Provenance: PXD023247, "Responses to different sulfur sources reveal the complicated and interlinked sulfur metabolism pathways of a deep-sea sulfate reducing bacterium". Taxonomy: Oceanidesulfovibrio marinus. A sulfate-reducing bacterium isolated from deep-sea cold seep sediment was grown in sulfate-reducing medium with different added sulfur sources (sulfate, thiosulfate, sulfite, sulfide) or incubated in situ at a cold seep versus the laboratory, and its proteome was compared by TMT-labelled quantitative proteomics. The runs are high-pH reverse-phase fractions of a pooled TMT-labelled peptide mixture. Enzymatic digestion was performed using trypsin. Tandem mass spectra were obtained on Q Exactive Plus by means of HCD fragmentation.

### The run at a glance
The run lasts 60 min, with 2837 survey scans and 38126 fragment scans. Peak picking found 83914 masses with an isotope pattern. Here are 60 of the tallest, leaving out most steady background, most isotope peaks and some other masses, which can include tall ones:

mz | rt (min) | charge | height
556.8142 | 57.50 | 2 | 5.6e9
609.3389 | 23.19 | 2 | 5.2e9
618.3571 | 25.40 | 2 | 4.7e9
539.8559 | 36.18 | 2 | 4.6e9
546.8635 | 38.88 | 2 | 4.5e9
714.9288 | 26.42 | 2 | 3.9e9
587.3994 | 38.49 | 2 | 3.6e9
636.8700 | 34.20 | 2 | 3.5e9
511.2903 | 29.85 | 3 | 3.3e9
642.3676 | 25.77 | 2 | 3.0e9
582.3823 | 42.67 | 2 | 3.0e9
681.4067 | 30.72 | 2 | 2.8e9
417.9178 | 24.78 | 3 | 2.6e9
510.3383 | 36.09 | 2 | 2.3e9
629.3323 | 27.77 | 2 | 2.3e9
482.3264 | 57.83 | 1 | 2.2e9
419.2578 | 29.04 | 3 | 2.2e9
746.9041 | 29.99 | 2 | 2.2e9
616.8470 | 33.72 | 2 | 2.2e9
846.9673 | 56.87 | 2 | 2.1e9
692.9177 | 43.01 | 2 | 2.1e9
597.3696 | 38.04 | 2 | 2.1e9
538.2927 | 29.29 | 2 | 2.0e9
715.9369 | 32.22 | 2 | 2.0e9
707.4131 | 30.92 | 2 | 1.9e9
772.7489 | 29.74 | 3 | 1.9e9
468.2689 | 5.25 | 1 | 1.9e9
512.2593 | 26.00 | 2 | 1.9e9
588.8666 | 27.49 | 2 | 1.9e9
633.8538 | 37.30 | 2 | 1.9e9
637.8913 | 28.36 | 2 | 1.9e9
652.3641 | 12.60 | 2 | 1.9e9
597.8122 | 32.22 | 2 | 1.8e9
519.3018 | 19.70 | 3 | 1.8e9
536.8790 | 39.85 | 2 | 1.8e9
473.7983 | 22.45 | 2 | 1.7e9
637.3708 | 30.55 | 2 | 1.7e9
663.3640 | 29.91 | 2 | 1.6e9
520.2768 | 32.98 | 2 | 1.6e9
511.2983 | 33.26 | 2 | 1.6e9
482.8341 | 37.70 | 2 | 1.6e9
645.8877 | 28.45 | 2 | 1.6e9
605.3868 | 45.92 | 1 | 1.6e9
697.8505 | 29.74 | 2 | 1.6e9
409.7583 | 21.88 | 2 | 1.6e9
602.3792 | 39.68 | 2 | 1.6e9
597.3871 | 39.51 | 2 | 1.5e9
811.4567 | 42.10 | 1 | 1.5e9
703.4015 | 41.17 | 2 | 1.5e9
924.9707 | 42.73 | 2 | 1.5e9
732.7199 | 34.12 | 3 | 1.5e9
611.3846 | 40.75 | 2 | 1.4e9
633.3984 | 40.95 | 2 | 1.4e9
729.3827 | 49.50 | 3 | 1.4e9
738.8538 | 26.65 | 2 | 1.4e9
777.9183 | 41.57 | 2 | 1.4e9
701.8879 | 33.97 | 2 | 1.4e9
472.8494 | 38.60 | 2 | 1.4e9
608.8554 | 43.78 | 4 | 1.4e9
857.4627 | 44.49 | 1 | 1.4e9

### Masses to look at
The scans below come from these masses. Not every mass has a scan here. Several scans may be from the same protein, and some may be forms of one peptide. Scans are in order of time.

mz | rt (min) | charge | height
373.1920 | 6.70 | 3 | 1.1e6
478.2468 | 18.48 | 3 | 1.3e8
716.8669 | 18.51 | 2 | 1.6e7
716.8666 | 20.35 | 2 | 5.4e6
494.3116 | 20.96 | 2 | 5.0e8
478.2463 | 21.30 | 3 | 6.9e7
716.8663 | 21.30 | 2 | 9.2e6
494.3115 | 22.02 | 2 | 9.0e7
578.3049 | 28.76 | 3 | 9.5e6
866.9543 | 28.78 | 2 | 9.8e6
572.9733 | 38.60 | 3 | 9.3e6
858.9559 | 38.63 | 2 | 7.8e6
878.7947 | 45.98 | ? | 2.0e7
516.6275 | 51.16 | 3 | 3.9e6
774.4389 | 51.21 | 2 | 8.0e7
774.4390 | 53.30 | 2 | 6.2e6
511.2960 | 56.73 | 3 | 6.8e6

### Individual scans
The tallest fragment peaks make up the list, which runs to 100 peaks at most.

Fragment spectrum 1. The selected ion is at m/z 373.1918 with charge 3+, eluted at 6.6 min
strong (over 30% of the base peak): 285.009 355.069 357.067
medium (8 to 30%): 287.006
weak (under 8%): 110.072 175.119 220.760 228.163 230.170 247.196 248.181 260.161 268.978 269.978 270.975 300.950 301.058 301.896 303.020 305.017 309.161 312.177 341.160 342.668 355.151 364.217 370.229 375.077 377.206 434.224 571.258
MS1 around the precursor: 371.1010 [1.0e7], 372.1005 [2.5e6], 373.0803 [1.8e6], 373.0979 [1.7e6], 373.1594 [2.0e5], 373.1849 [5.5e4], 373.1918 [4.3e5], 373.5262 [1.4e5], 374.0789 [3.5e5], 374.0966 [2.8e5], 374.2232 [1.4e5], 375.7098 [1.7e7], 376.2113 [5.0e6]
Leading candidate: [TMT6plex]-M[Oxidation]GIGSDHR (fairly confident, 90%)
Source protein: UDP-glucose 6-dehydrogenase (DQK91_06730, A0A6P1ZMD2)
Peaks accounted for: 110.07 -> imm(H), 175.12 -> y1, 230.17 -> cleaved tag, 312.18 -> y2, 370.23 -> b2-CH4SO, 377.21 -> b1, 434.22 -> b2, 571.26 -> y5

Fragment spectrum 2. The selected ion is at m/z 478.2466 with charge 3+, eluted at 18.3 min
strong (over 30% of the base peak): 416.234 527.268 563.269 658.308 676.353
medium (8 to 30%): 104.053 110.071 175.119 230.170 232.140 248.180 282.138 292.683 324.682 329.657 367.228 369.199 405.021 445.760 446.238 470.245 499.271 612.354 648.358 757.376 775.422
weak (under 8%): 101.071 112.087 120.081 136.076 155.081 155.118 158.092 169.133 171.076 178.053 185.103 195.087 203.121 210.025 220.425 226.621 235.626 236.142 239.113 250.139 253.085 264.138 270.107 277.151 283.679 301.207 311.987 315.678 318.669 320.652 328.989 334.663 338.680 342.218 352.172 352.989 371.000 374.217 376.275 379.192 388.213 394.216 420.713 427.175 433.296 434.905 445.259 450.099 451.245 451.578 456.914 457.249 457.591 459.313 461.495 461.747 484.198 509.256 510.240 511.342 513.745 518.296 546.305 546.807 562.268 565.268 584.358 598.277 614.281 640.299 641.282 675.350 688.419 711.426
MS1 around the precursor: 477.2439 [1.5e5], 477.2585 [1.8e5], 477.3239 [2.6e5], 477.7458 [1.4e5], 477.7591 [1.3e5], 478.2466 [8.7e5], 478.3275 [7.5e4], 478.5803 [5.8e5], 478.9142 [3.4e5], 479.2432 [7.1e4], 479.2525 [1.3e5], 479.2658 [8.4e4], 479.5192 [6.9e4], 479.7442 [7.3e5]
Leading candidate: [TMT6plex]-ADM[Oxidation]IVMGTHGR (confident, 99%)
Source protein: Universal stress protein (DQK91_14600, A0A6P1ZEU8)
Peaks accounted for: 104.05 -> imm(M), 110.07 -> imm(H), 112.09 -> imm(R-NH3), 158.09 -> y1-NH3, 175.12 -> y1, 185.10 -> y3++, 195.09 -> internal-HG, 226.62 -> y4-H2O++, 230.17 -> cleaved tag, 232.14 -> y2, 235.63 -> y4++, 239.11 -> internal-TH, 264.14 -> y5++, 301.21 -> b1, 320.65 -> y6-H2O++, 329.66 -> y6++, 352.17 -> y3-NH3, 369.20 -> y3, 379.19 -> y7++, 416.23 -> b2, 427.18 -> internal-MGTH, 456.91 -> prec-CH4SO+++, 457.25 -> prec-CH4SO+++ iso1, 470.25 -> y4, 499.27 -> b3-CH4SO, 509.26 -> y9++, 510.24 -> y5-NH3, 527.27 -> y5, 563.27 -> b3, 612.35 -> b4-CH4SO, 640.30 -> y6-H2O, 641.28 -> y6-NH3, 648.36 -> a4, 658.31 -> y6, 676.35 -> b4, 711.43 -> b5-CH4SO, 757.38 -> y7, 775.42 -> b5

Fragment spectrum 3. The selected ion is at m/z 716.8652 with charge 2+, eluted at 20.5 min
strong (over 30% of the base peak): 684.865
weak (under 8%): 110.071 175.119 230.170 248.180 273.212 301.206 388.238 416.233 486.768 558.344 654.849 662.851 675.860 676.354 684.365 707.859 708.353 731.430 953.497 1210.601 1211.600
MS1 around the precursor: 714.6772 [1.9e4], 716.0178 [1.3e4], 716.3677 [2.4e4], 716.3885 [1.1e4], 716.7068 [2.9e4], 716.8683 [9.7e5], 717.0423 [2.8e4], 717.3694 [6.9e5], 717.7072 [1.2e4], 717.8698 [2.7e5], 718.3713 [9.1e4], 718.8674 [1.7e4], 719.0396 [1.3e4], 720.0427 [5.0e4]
Same neutral mass as scan 2, in a different charge state, but 2 min later. Recurring here: that scan's b1, b2, b4 and y1.
Leading candidate: [TMT6plex]-ADM[Oxidation]IVMGTHGR (fairly confident, 90%)
Source protein: Universal stress protein (DQK91_14600, A0A6P1ZEU8)
Peaks accounted for: 110.07 -> imm(H), 175.12 -> y1, 230.17 -> cleaved tag, 273.21 -> a1, 301.21 -> b1, 388.24 -> a2, 416.23 -> b2, 676.35 -> b4, 684.87 -> prec-CH4SO++, 707.86 -> prec-H2O++, 708.35 -> prec-NH3++, 953.50 -> y9-CH4SO

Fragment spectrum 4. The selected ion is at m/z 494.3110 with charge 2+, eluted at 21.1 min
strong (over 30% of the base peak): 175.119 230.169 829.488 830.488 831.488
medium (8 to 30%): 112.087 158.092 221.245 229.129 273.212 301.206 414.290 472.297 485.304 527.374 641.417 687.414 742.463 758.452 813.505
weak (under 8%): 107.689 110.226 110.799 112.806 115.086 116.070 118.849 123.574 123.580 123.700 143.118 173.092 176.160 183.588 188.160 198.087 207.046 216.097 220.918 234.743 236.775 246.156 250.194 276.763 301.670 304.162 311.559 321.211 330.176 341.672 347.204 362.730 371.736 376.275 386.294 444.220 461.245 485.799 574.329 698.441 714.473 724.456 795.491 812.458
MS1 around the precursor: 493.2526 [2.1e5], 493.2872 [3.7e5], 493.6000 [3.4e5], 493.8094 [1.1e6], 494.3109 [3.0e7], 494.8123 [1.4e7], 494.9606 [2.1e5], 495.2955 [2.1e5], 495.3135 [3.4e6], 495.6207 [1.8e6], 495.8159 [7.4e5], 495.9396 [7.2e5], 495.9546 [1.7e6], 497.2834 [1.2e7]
Leading candidate: [TMT6plex]-ALINTAR (confident, 99%)
Source protein: UDP-glucose 6-dehydrogenase (DQK91_06730, A0A6P1ZMD2)
Peaks accounted for: 112.09 -> imm(R-NH3), 158.09 -> y1-NH3, 173.09 -> internal-TA, 175.12 -> y1, 198.09 -> internal-NT-H2O, 216.10 -> internal-NT, 229.13 -> y2-NH3, 230.17 -> cleaved tag, 246.16 -> y2, 273.21 -> a1, 301.21 -> b1, 330.18 -> y3-NH3, 347.20 -> y3, 386.29 -> a2, 414.29 -> b2, 444.22 -> y4-NH3, 461.25 -> y4, 485.30 -> prec-H2O++, 485.80 -> prec-NH3++, 527.37 -> b3, 574.33 -> y5, 641.42 -> b4, 687.41 -> y6, 714.47 -> a5, 724.46 -> b5-H2O, 742.46 -> b5, 795.49 -> b6-H2O, 813.51 -> b6

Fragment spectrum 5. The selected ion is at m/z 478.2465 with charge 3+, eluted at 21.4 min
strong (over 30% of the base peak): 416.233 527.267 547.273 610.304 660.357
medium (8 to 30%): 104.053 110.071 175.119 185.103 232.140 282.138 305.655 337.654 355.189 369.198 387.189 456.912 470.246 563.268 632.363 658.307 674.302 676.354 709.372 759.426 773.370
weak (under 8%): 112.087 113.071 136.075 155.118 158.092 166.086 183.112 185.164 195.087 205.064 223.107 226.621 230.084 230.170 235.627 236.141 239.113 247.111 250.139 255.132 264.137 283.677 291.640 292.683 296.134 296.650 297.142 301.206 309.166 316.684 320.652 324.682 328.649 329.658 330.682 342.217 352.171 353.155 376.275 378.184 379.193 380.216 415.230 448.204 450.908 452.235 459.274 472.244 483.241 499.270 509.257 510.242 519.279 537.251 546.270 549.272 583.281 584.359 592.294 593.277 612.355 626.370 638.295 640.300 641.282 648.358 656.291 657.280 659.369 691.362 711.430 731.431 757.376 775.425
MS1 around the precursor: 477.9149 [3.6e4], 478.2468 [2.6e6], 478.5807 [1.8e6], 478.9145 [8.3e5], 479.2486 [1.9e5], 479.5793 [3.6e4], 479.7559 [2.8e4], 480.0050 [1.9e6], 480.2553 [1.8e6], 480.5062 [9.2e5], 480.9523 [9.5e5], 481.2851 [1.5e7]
The same precursor as scan 2, but 3 min later. A modification may sit on another residue here, which would move the fragments between the two sites. Shared peaks include that scan's y1, y2, y3, y3++, y4, y4++, y5 and y5++.
Leading candidate: [TMT6plex]-ADMIVM[Oxidation]GTHGR (confident, 98%)
Source protein: Universal stress protein (DQK91_14600, A0A6P1ZEU8)
Peaks accounted for: 104.05 -> imm(M), 110.07 -> imm(H), 112.09 -> imm(R-NH3), 158.09 -> y1-NH3, 175.12 -> y1, 185.10 -> y3++, 195.09 -> internal-HG, 205.06 -> internal-M[Oxidation]G, 226.62 -> y4-H2O++, 230.17 -> cleaved tag, 232.14 -> y2, 235.63 -> y4++, 239.11 -> internal-TH, 247.11 -> internal-VM[Oxidation], 255.13 -> y5-H2O++, 264.14 -> y5++, 296.13 -> internal-GTH, 301.21 -> b1, 305.66 -> y6-CH4SO++, 328.65 -> y6-H2O++, 337.65 -> y6++, 352.17 -> y3-NH3, 353.16 -> internal-GTHG, 355.19 -> y7-CH4SO++, 369.20 -> y3, 378.18 -> y7-H2O++, 387.19 -> y7++, 416.23 -> b2, 452.24 -> y4-H2O, 456.91 -> prec-CH4SO+++, 470.25 -> y4, 472.24 -> prec-H2O+++, 510.24 -> y5-NH3, 519.28 -> a3, 527.27 -> y5, 547.27 -> b3, 592.29 -> b9-H2O++, 610.30 -> y6-CH4SO, 632.36 -> a4, 656.29 -> y6-H2O, 657.28 -> y6-NH3, 660.36 -> b4, 674.30 -> y6, 709.37 -> y7-CH4SO, 731.43 -> a5, 759.43 -> b5, 773.37 -> y7

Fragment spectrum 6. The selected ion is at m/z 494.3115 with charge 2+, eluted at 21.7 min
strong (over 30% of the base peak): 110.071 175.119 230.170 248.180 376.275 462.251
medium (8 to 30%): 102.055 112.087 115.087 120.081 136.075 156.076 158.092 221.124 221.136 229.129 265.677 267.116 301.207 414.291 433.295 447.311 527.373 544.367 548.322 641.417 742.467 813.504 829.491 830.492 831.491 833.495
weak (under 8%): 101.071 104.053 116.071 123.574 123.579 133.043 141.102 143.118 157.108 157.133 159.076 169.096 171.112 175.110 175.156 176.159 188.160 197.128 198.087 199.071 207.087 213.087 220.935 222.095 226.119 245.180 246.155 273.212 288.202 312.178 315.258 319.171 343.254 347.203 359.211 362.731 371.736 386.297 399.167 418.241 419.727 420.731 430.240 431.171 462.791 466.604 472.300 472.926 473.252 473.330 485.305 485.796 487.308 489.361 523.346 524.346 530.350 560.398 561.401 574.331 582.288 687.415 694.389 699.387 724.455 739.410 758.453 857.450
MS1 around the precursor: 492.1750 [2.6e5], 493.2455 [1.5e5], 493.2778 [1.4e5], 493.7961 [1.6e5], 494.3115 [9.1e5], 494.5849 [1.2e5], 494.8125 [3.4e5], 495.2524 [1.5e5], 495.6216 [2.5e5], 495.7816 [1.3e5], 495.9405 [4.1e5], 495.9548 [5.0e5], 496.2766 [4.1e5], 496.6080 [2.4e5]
The same precursor as scan 4. Shared peaks include that scan's b4, b5, b6, y1, y2, y3, y5 and y6.
Leading candidate: [TMT6plex]-ALINTAR (confident, 99%)
Source protein: UDP-glucose 6-dehydrogenase (DQK91_06730, A0A6P1ZMD2)
Peaks accounted for: 112.09 -> imm(R-NH3), 157.11 -> y1-H2O, 158.09 -> y1-NH3, 175.12 -> y1, 229.13 -> y2-NH3, 230.17 -> cleaved tag, 246.16 -> y2, 273.21 -> a1, 301.21 -> b1, 347.20 -> y3, 386.30 -> a2, 414.29 -> b2, 485.31 -> prec-H2O++, 485.80 -> prec-NH3++, 527.37 -> b3, 574.33 -> y5, 641.42 -> b4, 687.42 -> y6, 724.46 -> b5-H2O, 742.47 -> b5, 813.50 -> b6

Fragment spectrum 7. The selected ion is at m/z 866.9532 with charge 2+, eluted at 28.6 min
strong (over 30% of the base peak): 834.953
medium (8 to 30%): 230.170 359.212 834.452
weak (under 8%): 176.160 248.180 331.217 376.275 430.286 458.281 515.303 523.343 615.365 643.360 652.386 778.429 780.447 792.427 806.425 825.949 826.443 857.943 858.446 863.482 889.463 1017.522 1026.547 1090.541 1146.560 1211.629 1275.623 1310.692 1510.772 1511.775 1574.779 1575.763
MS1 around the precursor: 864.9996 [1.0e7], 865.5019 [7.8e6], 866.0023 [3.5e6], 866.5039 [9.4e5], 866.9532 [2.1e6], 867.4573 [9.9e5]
Leading candidate: [TMT6plex]-EVGQYM[Oxidation]QEFK[TMT6plex] (confident, 99%)
Source protein: UDP-glucose 6-dehydrogenase (DQK91_06730, A0A6P1ZMD2)
Peaks accounted for: 230.17 -> cleaved tag, 331.22 -> a1, 359.21 -> b1, 376.28 -> y1, 430.29 -> a2, 458.28 -> b2, 515.30 -> b3, 523.34 -> y2, 615.37 -> a4, 643.36 -> b4, 652.39 -> y3, 778.43 -> a5, 780.45 -> y4, 806.43 -> b5, 834.95 -> prec-CH4SO++, 857.94 -> prec-H2O++, 858.45 -> prec-NH3++, 863.48 -> y5-CH4SO, 889.46 -> b6-CH4SO, 1017.52 -> b7-CH4SO, 1026.55 -> y6-CH4SO, 1090.54 -> y6, 1146.56 -> b8-CH4SO, 1211.63 -> y8-CH4SO, 1275.62 -> y8, 1310.69 -> y9-CH4SO

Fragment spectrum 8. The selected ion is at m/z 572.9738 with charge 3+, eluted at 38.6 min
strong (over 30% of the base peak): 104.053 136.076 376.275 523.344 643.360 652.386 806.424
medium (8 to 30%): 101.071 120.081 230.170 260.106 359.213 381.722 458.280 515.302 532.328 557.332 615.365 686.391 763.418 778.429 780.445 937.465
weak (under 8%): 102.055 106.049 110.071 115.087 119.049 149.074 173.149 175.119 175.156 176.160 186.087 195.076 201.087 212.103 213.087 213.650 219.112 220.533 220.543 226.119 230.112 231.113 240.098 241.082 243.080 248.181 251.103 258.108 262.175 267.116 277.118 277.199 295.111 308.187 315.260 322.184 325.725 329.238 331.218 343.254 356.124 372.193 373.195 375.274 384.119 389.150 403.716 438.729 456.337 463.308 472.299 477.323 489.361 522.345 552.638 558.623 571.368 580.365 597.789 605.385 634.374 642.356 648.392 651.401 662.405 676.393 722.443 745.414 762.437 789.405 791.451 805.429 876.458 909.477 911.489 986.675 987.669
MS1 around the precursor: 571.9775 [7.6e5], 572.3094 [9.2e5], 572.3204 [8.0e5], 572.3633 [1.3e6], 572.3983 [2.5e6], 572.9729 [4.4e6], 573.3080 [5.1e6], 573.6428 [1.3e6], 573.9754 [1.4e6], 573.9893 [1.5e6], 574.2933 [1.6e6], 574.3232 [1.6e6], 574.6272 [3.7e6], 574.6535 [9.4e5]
Compared with scan 7, this peptide measures about 15.99 Da lighter. Shared peaks include scan 7's b2, b3, b4, b5, y1, y2, y3 and y4.
Leading candidate: [TMT6plex]-EVGQYMQEFK[TMT6plex] (confident, 99%)
Source protein: UDP-glucose 6-dehydrogenase (DQK91_06730, A0A6P1ZMD2)
Peaks accounted for: 101.07 -> imm(Q), 102.06 -> imm(E), 104.05 -> imm(M), 120.08 -> imm(F), 136.08 -> imm(Y), 186.09 -> internal-GQ, 230.11 -> internal-QE-CO, 230.17 -> cleaved tag, 240.10 -> internal-QE-H2O, 258.11 -> internal-QE, 260.11 -> internal-MQ, 262.18 -> y2++, 267.12 -> internal-YM-CO, 277.12 -> internal-EF, 295.11 -> internal-YM, 331.22 -> a1, 359.21 -> b1, 376.28 -> y1, 381.72 -> y4-H2O++, 389.15 -> internal-MQE, 458.28 -> b2, 515.30 -> b3, 523.34 -> y2, 615.37 -> a4, 634.37 -> y3-H2O, 643.36 -> b4, 652.39 -> y3, 762.44 -> y4-H2O, 763.42 -> y4-NH3, 778.43 -> a5, 780.45 -> y4, 789.41 -> b5-NH3, 806.42 -> b5, 911.49 -> y5, 937.47 -> b6

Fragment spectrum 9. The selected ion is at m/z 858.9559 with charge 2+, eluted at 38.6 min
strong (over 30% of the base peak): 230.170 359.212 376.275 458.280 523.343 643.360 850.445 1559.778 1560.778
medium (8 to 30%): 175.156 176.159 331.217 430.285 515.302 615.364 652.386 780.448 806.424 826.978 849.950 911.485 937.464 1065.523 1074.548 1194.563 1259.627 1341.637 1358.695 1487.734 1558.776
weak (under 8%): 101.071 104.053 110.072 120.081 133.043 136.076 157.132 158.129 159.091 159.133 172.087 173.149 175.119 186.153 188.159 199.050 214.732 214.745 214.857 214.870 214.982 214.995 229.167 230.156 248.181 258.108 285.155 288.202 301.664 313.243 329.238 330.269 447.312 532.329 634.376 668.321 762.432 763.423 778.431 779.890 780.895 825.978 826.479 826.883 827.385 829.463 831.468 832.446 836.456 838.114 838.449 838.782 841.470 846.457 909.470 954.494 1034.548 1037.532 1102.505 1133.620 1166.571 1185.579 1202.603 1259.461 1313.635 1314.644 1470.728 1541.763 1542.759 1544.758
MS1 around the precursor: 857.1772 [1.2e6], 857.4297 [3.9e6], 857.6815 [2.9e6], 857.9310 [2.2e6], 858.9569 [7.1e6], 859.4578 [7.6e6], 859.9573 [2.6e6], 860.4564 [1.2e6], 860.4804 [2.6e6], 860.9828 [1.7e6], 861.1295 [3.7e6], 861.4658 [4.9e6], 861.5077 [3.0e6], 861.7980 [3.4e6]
The same neutral mass as scan 8, at another charge and at about the same time. Recurring here: scan 8's b4, b5, b6, y1, y2, y3, y4 and y5.
Leading candidate: [TMT6plex]-EVGQYMQEFK[TMT6plex] (confident, 99%)
Source protein: UDP-glucose 6-dehydrogenase (DQK91_06730, A0A6P1ZMD2)
Peaks accounted for: 101.07 -> imm(Q), 104.05 -> imm(M), 120.08 -> imm(F), 136.08 -> imm(Y), 230.17 -> cleaved tag, 258.11 -> internal-QE, 285.16 -> internal-VGQ, 331.22 -> a1, 359.21 -> b1, 376.28 -> y1, 430.29 -> a2, 458.28 -> b2, 515.30 -> b3, 523.34 -> y2, 615.36 -> a4, 634.38 -> y3-H2O, 643.36 -> b4, 652.39 -> y3, 762.43 -> y4-H2O, 763.42 -> y4-NH3, 778.43 -> a5, 780.45 -> y4, 806.42 -> b5, 849.95 -> prec-H2O++, 850.45 -> prec-NH3++, 909.47 -> a6, 911.49 -> y5, 937.46 -> b6, 1037.53 -> a7, 1065.52 -> b7, 1074.55 -> y6, 1166.57 -> a8, 1185.58 -> y7-NH3, 1194.56 -> b8, 1202.60 -> y7, 1259.63 -> y8, 1313.64 -> a9, 1314.64 -> a9 iso1, 1341.64 -> b9, 1358.70 -> y9

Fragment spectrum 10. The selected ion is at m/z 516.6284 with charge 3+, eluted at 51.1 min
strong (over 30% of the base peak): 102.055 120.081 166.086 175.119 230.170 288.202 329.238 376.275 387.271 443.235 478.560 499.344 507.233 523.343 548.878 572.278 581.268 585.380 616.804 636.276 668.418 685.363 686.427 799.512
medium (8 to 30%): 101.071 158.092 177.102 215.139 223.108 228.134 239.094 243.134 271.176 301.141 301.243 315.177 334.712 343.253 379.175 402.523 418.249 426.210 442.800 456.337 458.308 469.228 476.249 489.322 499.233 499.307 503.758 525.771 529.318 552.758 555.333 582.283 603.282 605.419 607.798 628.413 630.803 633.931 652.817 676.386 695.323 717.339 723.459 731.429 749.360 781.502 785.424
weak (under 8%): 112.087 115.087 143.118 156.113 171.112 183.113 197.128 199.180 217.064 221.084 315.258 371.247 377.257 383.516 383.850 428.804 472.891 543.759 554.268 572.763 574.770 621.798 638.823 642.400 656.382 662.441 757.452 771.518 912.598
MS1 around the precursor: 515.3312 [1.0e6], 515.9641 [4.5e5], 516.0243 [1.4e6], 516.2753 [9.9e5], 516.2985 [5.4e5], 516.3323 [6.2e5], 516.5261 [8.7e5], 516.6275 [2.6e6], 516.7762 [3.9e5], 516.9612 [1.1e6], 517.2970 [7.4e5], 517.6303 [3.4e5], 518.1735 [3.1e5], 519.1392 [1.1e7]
Leading candidate: [TMT6plex]-IIETLLEQGM[Oxidation]R (confident, 99%)
Source protein: UDP-glucose 6-dehydrogenase (DQK91_06730, A0A6P1ZMD2)
Peaks accounted for: 101.07 -> imm(Q), 102.06 -> imm(E), 112.09 -> imm(R-NH3), 158.09 -> y1-NH3, 175.12 -> y1, 230.17 -> cleaved tag, 315.18 -> y3-CH4SO, 315.26 -> a1, 343.25 -> b1, 379.18 -> y3, 443.24 -> y4-CH4SO, 456.34 -> b2, 507.23 -> y4, 572.28 -> y5-CH4SO, 585.38 -> b3, 636.28 -> y5, 668.42 -> b4-H2O, 685.36 -> y6-CH4SO, 686.43 -> b4, 749.36 -> y6, 771.52 -> a5, 781.50 -> b5-H2O, 799.51 -> b5, 912.60 -> b6

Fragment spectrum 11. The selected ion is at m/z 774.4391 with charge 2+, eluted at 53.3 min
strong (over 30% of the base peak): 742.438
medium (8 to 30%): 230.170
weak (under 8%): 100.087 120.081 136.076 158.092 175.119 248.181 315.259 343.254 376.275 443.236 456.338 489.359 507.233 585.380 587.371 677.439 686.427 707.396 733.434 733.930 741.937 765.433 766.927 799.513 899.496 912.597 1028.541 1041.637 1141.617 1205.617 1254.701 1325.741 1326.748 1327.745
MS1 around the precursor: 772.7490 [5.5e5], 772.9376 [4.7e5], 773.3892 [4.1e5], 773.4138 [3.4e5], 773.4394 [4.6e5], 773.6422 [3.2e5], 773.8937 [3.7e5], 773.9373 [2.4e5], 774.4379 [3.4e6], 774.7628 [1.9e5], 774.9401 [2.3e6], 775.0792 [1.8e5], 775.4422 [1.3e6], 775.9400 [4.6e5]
The same neutral mass as scan 10, at another charge, but 2 min later. Recurring here: scan 10's b1, b2, b3, b4, b5, b6, y1 and y4.
Leading candidate: [TMT6plex]-IIETLLEQGM[Oxidation]R (confident, 99%)
Source protein: UDP-glucose 6-dehydrogenase (DQK91_06730, A0A6P1ZMD2)
Peaks accounted for: 158.09 -> y1-NH3, 175.12 -> y1, 230.17 -> cleaved tag, 315.26 -> a1, 343.25 -> b1, 443.24 -> y4-CH4SO, 456.34 -> b2, 507.23 -> y4, 585.38 -> b3, 686.43 -> b4, 742.44 -> prec-CH4SO++, 765.43 -> prec-H2O++, 799.51 -> b5, 899.50 -> y8-CH4SO, 912.60 -> b6, 1028.54 -> y9-CH4SO, 1041.64 -> b7, 1141.62 -> y10-CH4SO, 1205.62 -> y10

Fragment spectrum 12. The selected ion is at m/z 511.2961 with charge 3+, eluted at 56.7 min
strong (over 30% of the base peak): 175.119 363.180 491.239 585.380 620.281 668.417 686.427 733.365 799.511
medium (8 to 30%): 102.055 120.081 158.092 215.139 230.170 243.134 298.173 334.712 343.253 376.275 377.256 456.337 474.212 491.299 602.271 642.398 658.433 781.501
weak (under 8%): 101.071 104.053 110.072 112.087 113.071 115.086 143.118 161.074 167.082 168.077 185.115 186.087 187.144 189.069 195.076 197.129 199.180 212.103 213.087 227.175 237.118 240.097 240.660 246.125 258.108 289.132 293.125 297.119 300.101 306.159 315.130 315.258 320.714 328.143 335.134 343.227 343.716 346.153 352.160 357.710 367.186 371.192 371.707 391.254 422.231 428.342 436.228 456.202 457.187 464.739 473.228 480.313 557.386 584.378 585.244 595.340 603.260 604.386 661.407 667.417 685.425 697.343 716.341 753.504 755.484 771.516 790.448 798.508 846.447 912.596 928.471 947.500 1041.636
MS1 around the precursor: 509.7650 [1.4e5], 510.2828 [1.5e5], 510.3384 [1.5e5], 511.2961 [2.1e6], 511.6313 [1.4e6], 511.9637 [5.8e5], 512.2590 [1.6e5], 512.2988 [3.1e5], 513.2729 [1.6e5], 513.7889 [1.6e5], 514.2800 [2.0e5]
Compared with scan 10, the neutral mass is about 16.00 Da lighter. Recurring here: scan 10's b1, b2, b3, b4, b5, b6 and y1. Shifted by that mass: scan 10's y3 to 363.18, y4 to 491.24, y5 to 620.28, y6 to 733.37.
Leading candidate: [TMT6plex]-IIETLLEQGMR (confident, 99%)
Source protein: UDP-glucose 6-dehydrogenase (DQK91_06730, A0A6P1ZMD2)
Peaks accounted for: 101.07 -> imm(Q), 102.06 -> imm(E), 104.05 -> imm(M), 112.09 -> imm(R-NH3), 158.09 -> y1-NH3, 161.07 -> internal-GM-CO, 175.12 -> y1, 186.09 -> internal-QG, 187.14 -> internal-TL-CO, 189.07 -> internal-GM, 197.13 -> internal-TL-H2O, 199.18 -> internal-LL-CO, 215.14 -> internal-TL, 227.18 -> internal-LL, 230.17 -> cleaved tag, 240.10 -> internal-EQ-H2O, 243.13 -> internal-IE, 246.13 -> y4++, 258.11 -> internal-EQ, 289.13 -> y2-NH3, 297.12 -> internal-EQG-H2O, 306.16 -> y2, 315.13 -> internal-EQG, 315.26 -> a1, 343.25 -> b1, 346.15 -> y3-NH3, 363.18 -> y3, 367.19 -> y6++, 371.19 -> internal-LEQ, 428.34 -> a2, 456.34 -> b2, 473.23 -> y4-H2O, 474.21 -> y4-NH3, 491.24 -> y4, 557.39 -> a3, 585.38 -> b3, 602.27 -> y5-H2O, 603.26 -> y5-NH3, 620.28 -> y5, 658.43 -> a4, 668.42 -> b4-H2O, 686.43 -> b4, 716.34 -> y6-NH3, 733.37 -> y6, 771.52 -> a5, 781.50 -> b5-H2O, 799.51 -> b5, 846.45 -> y7, 912.60 -> b6, 947.50 -> y8, 1041.64 -> b7

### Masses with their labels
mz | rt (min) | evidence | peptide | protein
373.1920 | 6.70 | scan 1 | [TMT6plex]-M[Oxidation]GIGSDHR | UDP-glucose 6-dehydrogenase (A0A6P1ZMD2)
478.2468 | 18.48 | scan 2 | [TMT6plex]-ADM[Oxidation]IVMGTHGR | Universal stress protein (A0A6P1ZEU8)
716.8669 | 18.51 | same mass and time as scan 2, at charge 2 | [TMT6plex]-ADM[Oxidation]IVMGTHGR | Universal stress protein (A0A6P1ZEU8)
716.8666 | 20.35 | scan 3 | [TMT6plex]-ADM[Oxidation]IVMGTHGR | Universal stress protein (A0A6P1ZEU8)
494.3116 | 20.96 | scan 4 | [TMT6plex]-ALINTAR | UDP-glucose 6-dehydrogenase (A0A6P1ZMD2)
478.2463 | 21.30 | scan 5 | [TMT6plex]-ADMIVM[Oxidation]GTHGR | Universal stress protein (A0A6P1ZEU8)
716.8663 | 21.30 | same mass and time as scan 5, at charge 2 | [TMT6plex]-ADMIVM[Oxidation]GTHGR | Universal stress protein (A0A6P1ZEU8)
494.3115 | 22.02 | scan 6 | [TMT6plex]-ALINTAR | UDP-glucose 6-dehydrogenase (A0A6P1ZMD2)
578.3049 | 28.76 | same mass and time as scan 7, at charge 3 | [TMT6plex]-EVGQYM[Oxidation]QEFK[TMT6plex] | UDP-glucose 6-dehydrogenase (A0A6P1ZMD2)
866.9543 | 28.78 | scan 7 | [TMT6plex]-EVGQYM[Oxidation]QEFK[TMT6plex] | UDP-glucose 6-dehydrogenase (A0A6P1ZMD2)
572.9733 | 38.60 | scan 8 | [TMT6plex]-EVGQYMQEFK[TMT6plex] | UDP-glucose 6-dehydrogenase (A0A6P1ZMD2)
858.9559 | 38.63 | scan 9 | [TMT6plex]-EVGQYMQEFK[TMT6plex] | UDP-glucose 6-dehydrogenase (A0A6P1ZMD2)
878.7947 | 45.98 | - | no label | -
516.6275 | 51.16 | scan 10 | [TMT6plex]-IIETLLEQGM[Oxidation]R | UDP-glucose 6-dehydrogenase (A0A6P1ZMD2)
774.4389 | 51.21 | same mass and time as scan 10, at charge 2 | [TMT6plex]-IIETLLEQGM[Oxidation]R | UDP-glucose 6-dehydrogenase (A0A6P1ZMD2)
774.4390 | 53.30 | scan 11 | [TMT6plex]-IIETLLEQGM[Oxidation]R | UDP-glucose 6-dehydrogenase (A0A6P1ZMD2)
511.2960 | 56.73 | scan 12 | [TMT6plex]-IIETLLEQGMR | UDP-glucose 6-dehydrogenase (A0A6P1ZMD2)

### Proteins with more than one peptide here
- Scans 1, 4, 6, 7, 8, 9, 10, 11 and 12: 4 peptides of UDP-glucose 6-dehydrogenase (DQK91_06730, A0A6P1ZMD2). These scans cover residues 105-114, 243-250, 273-279 and 343-353 of its 445 residues.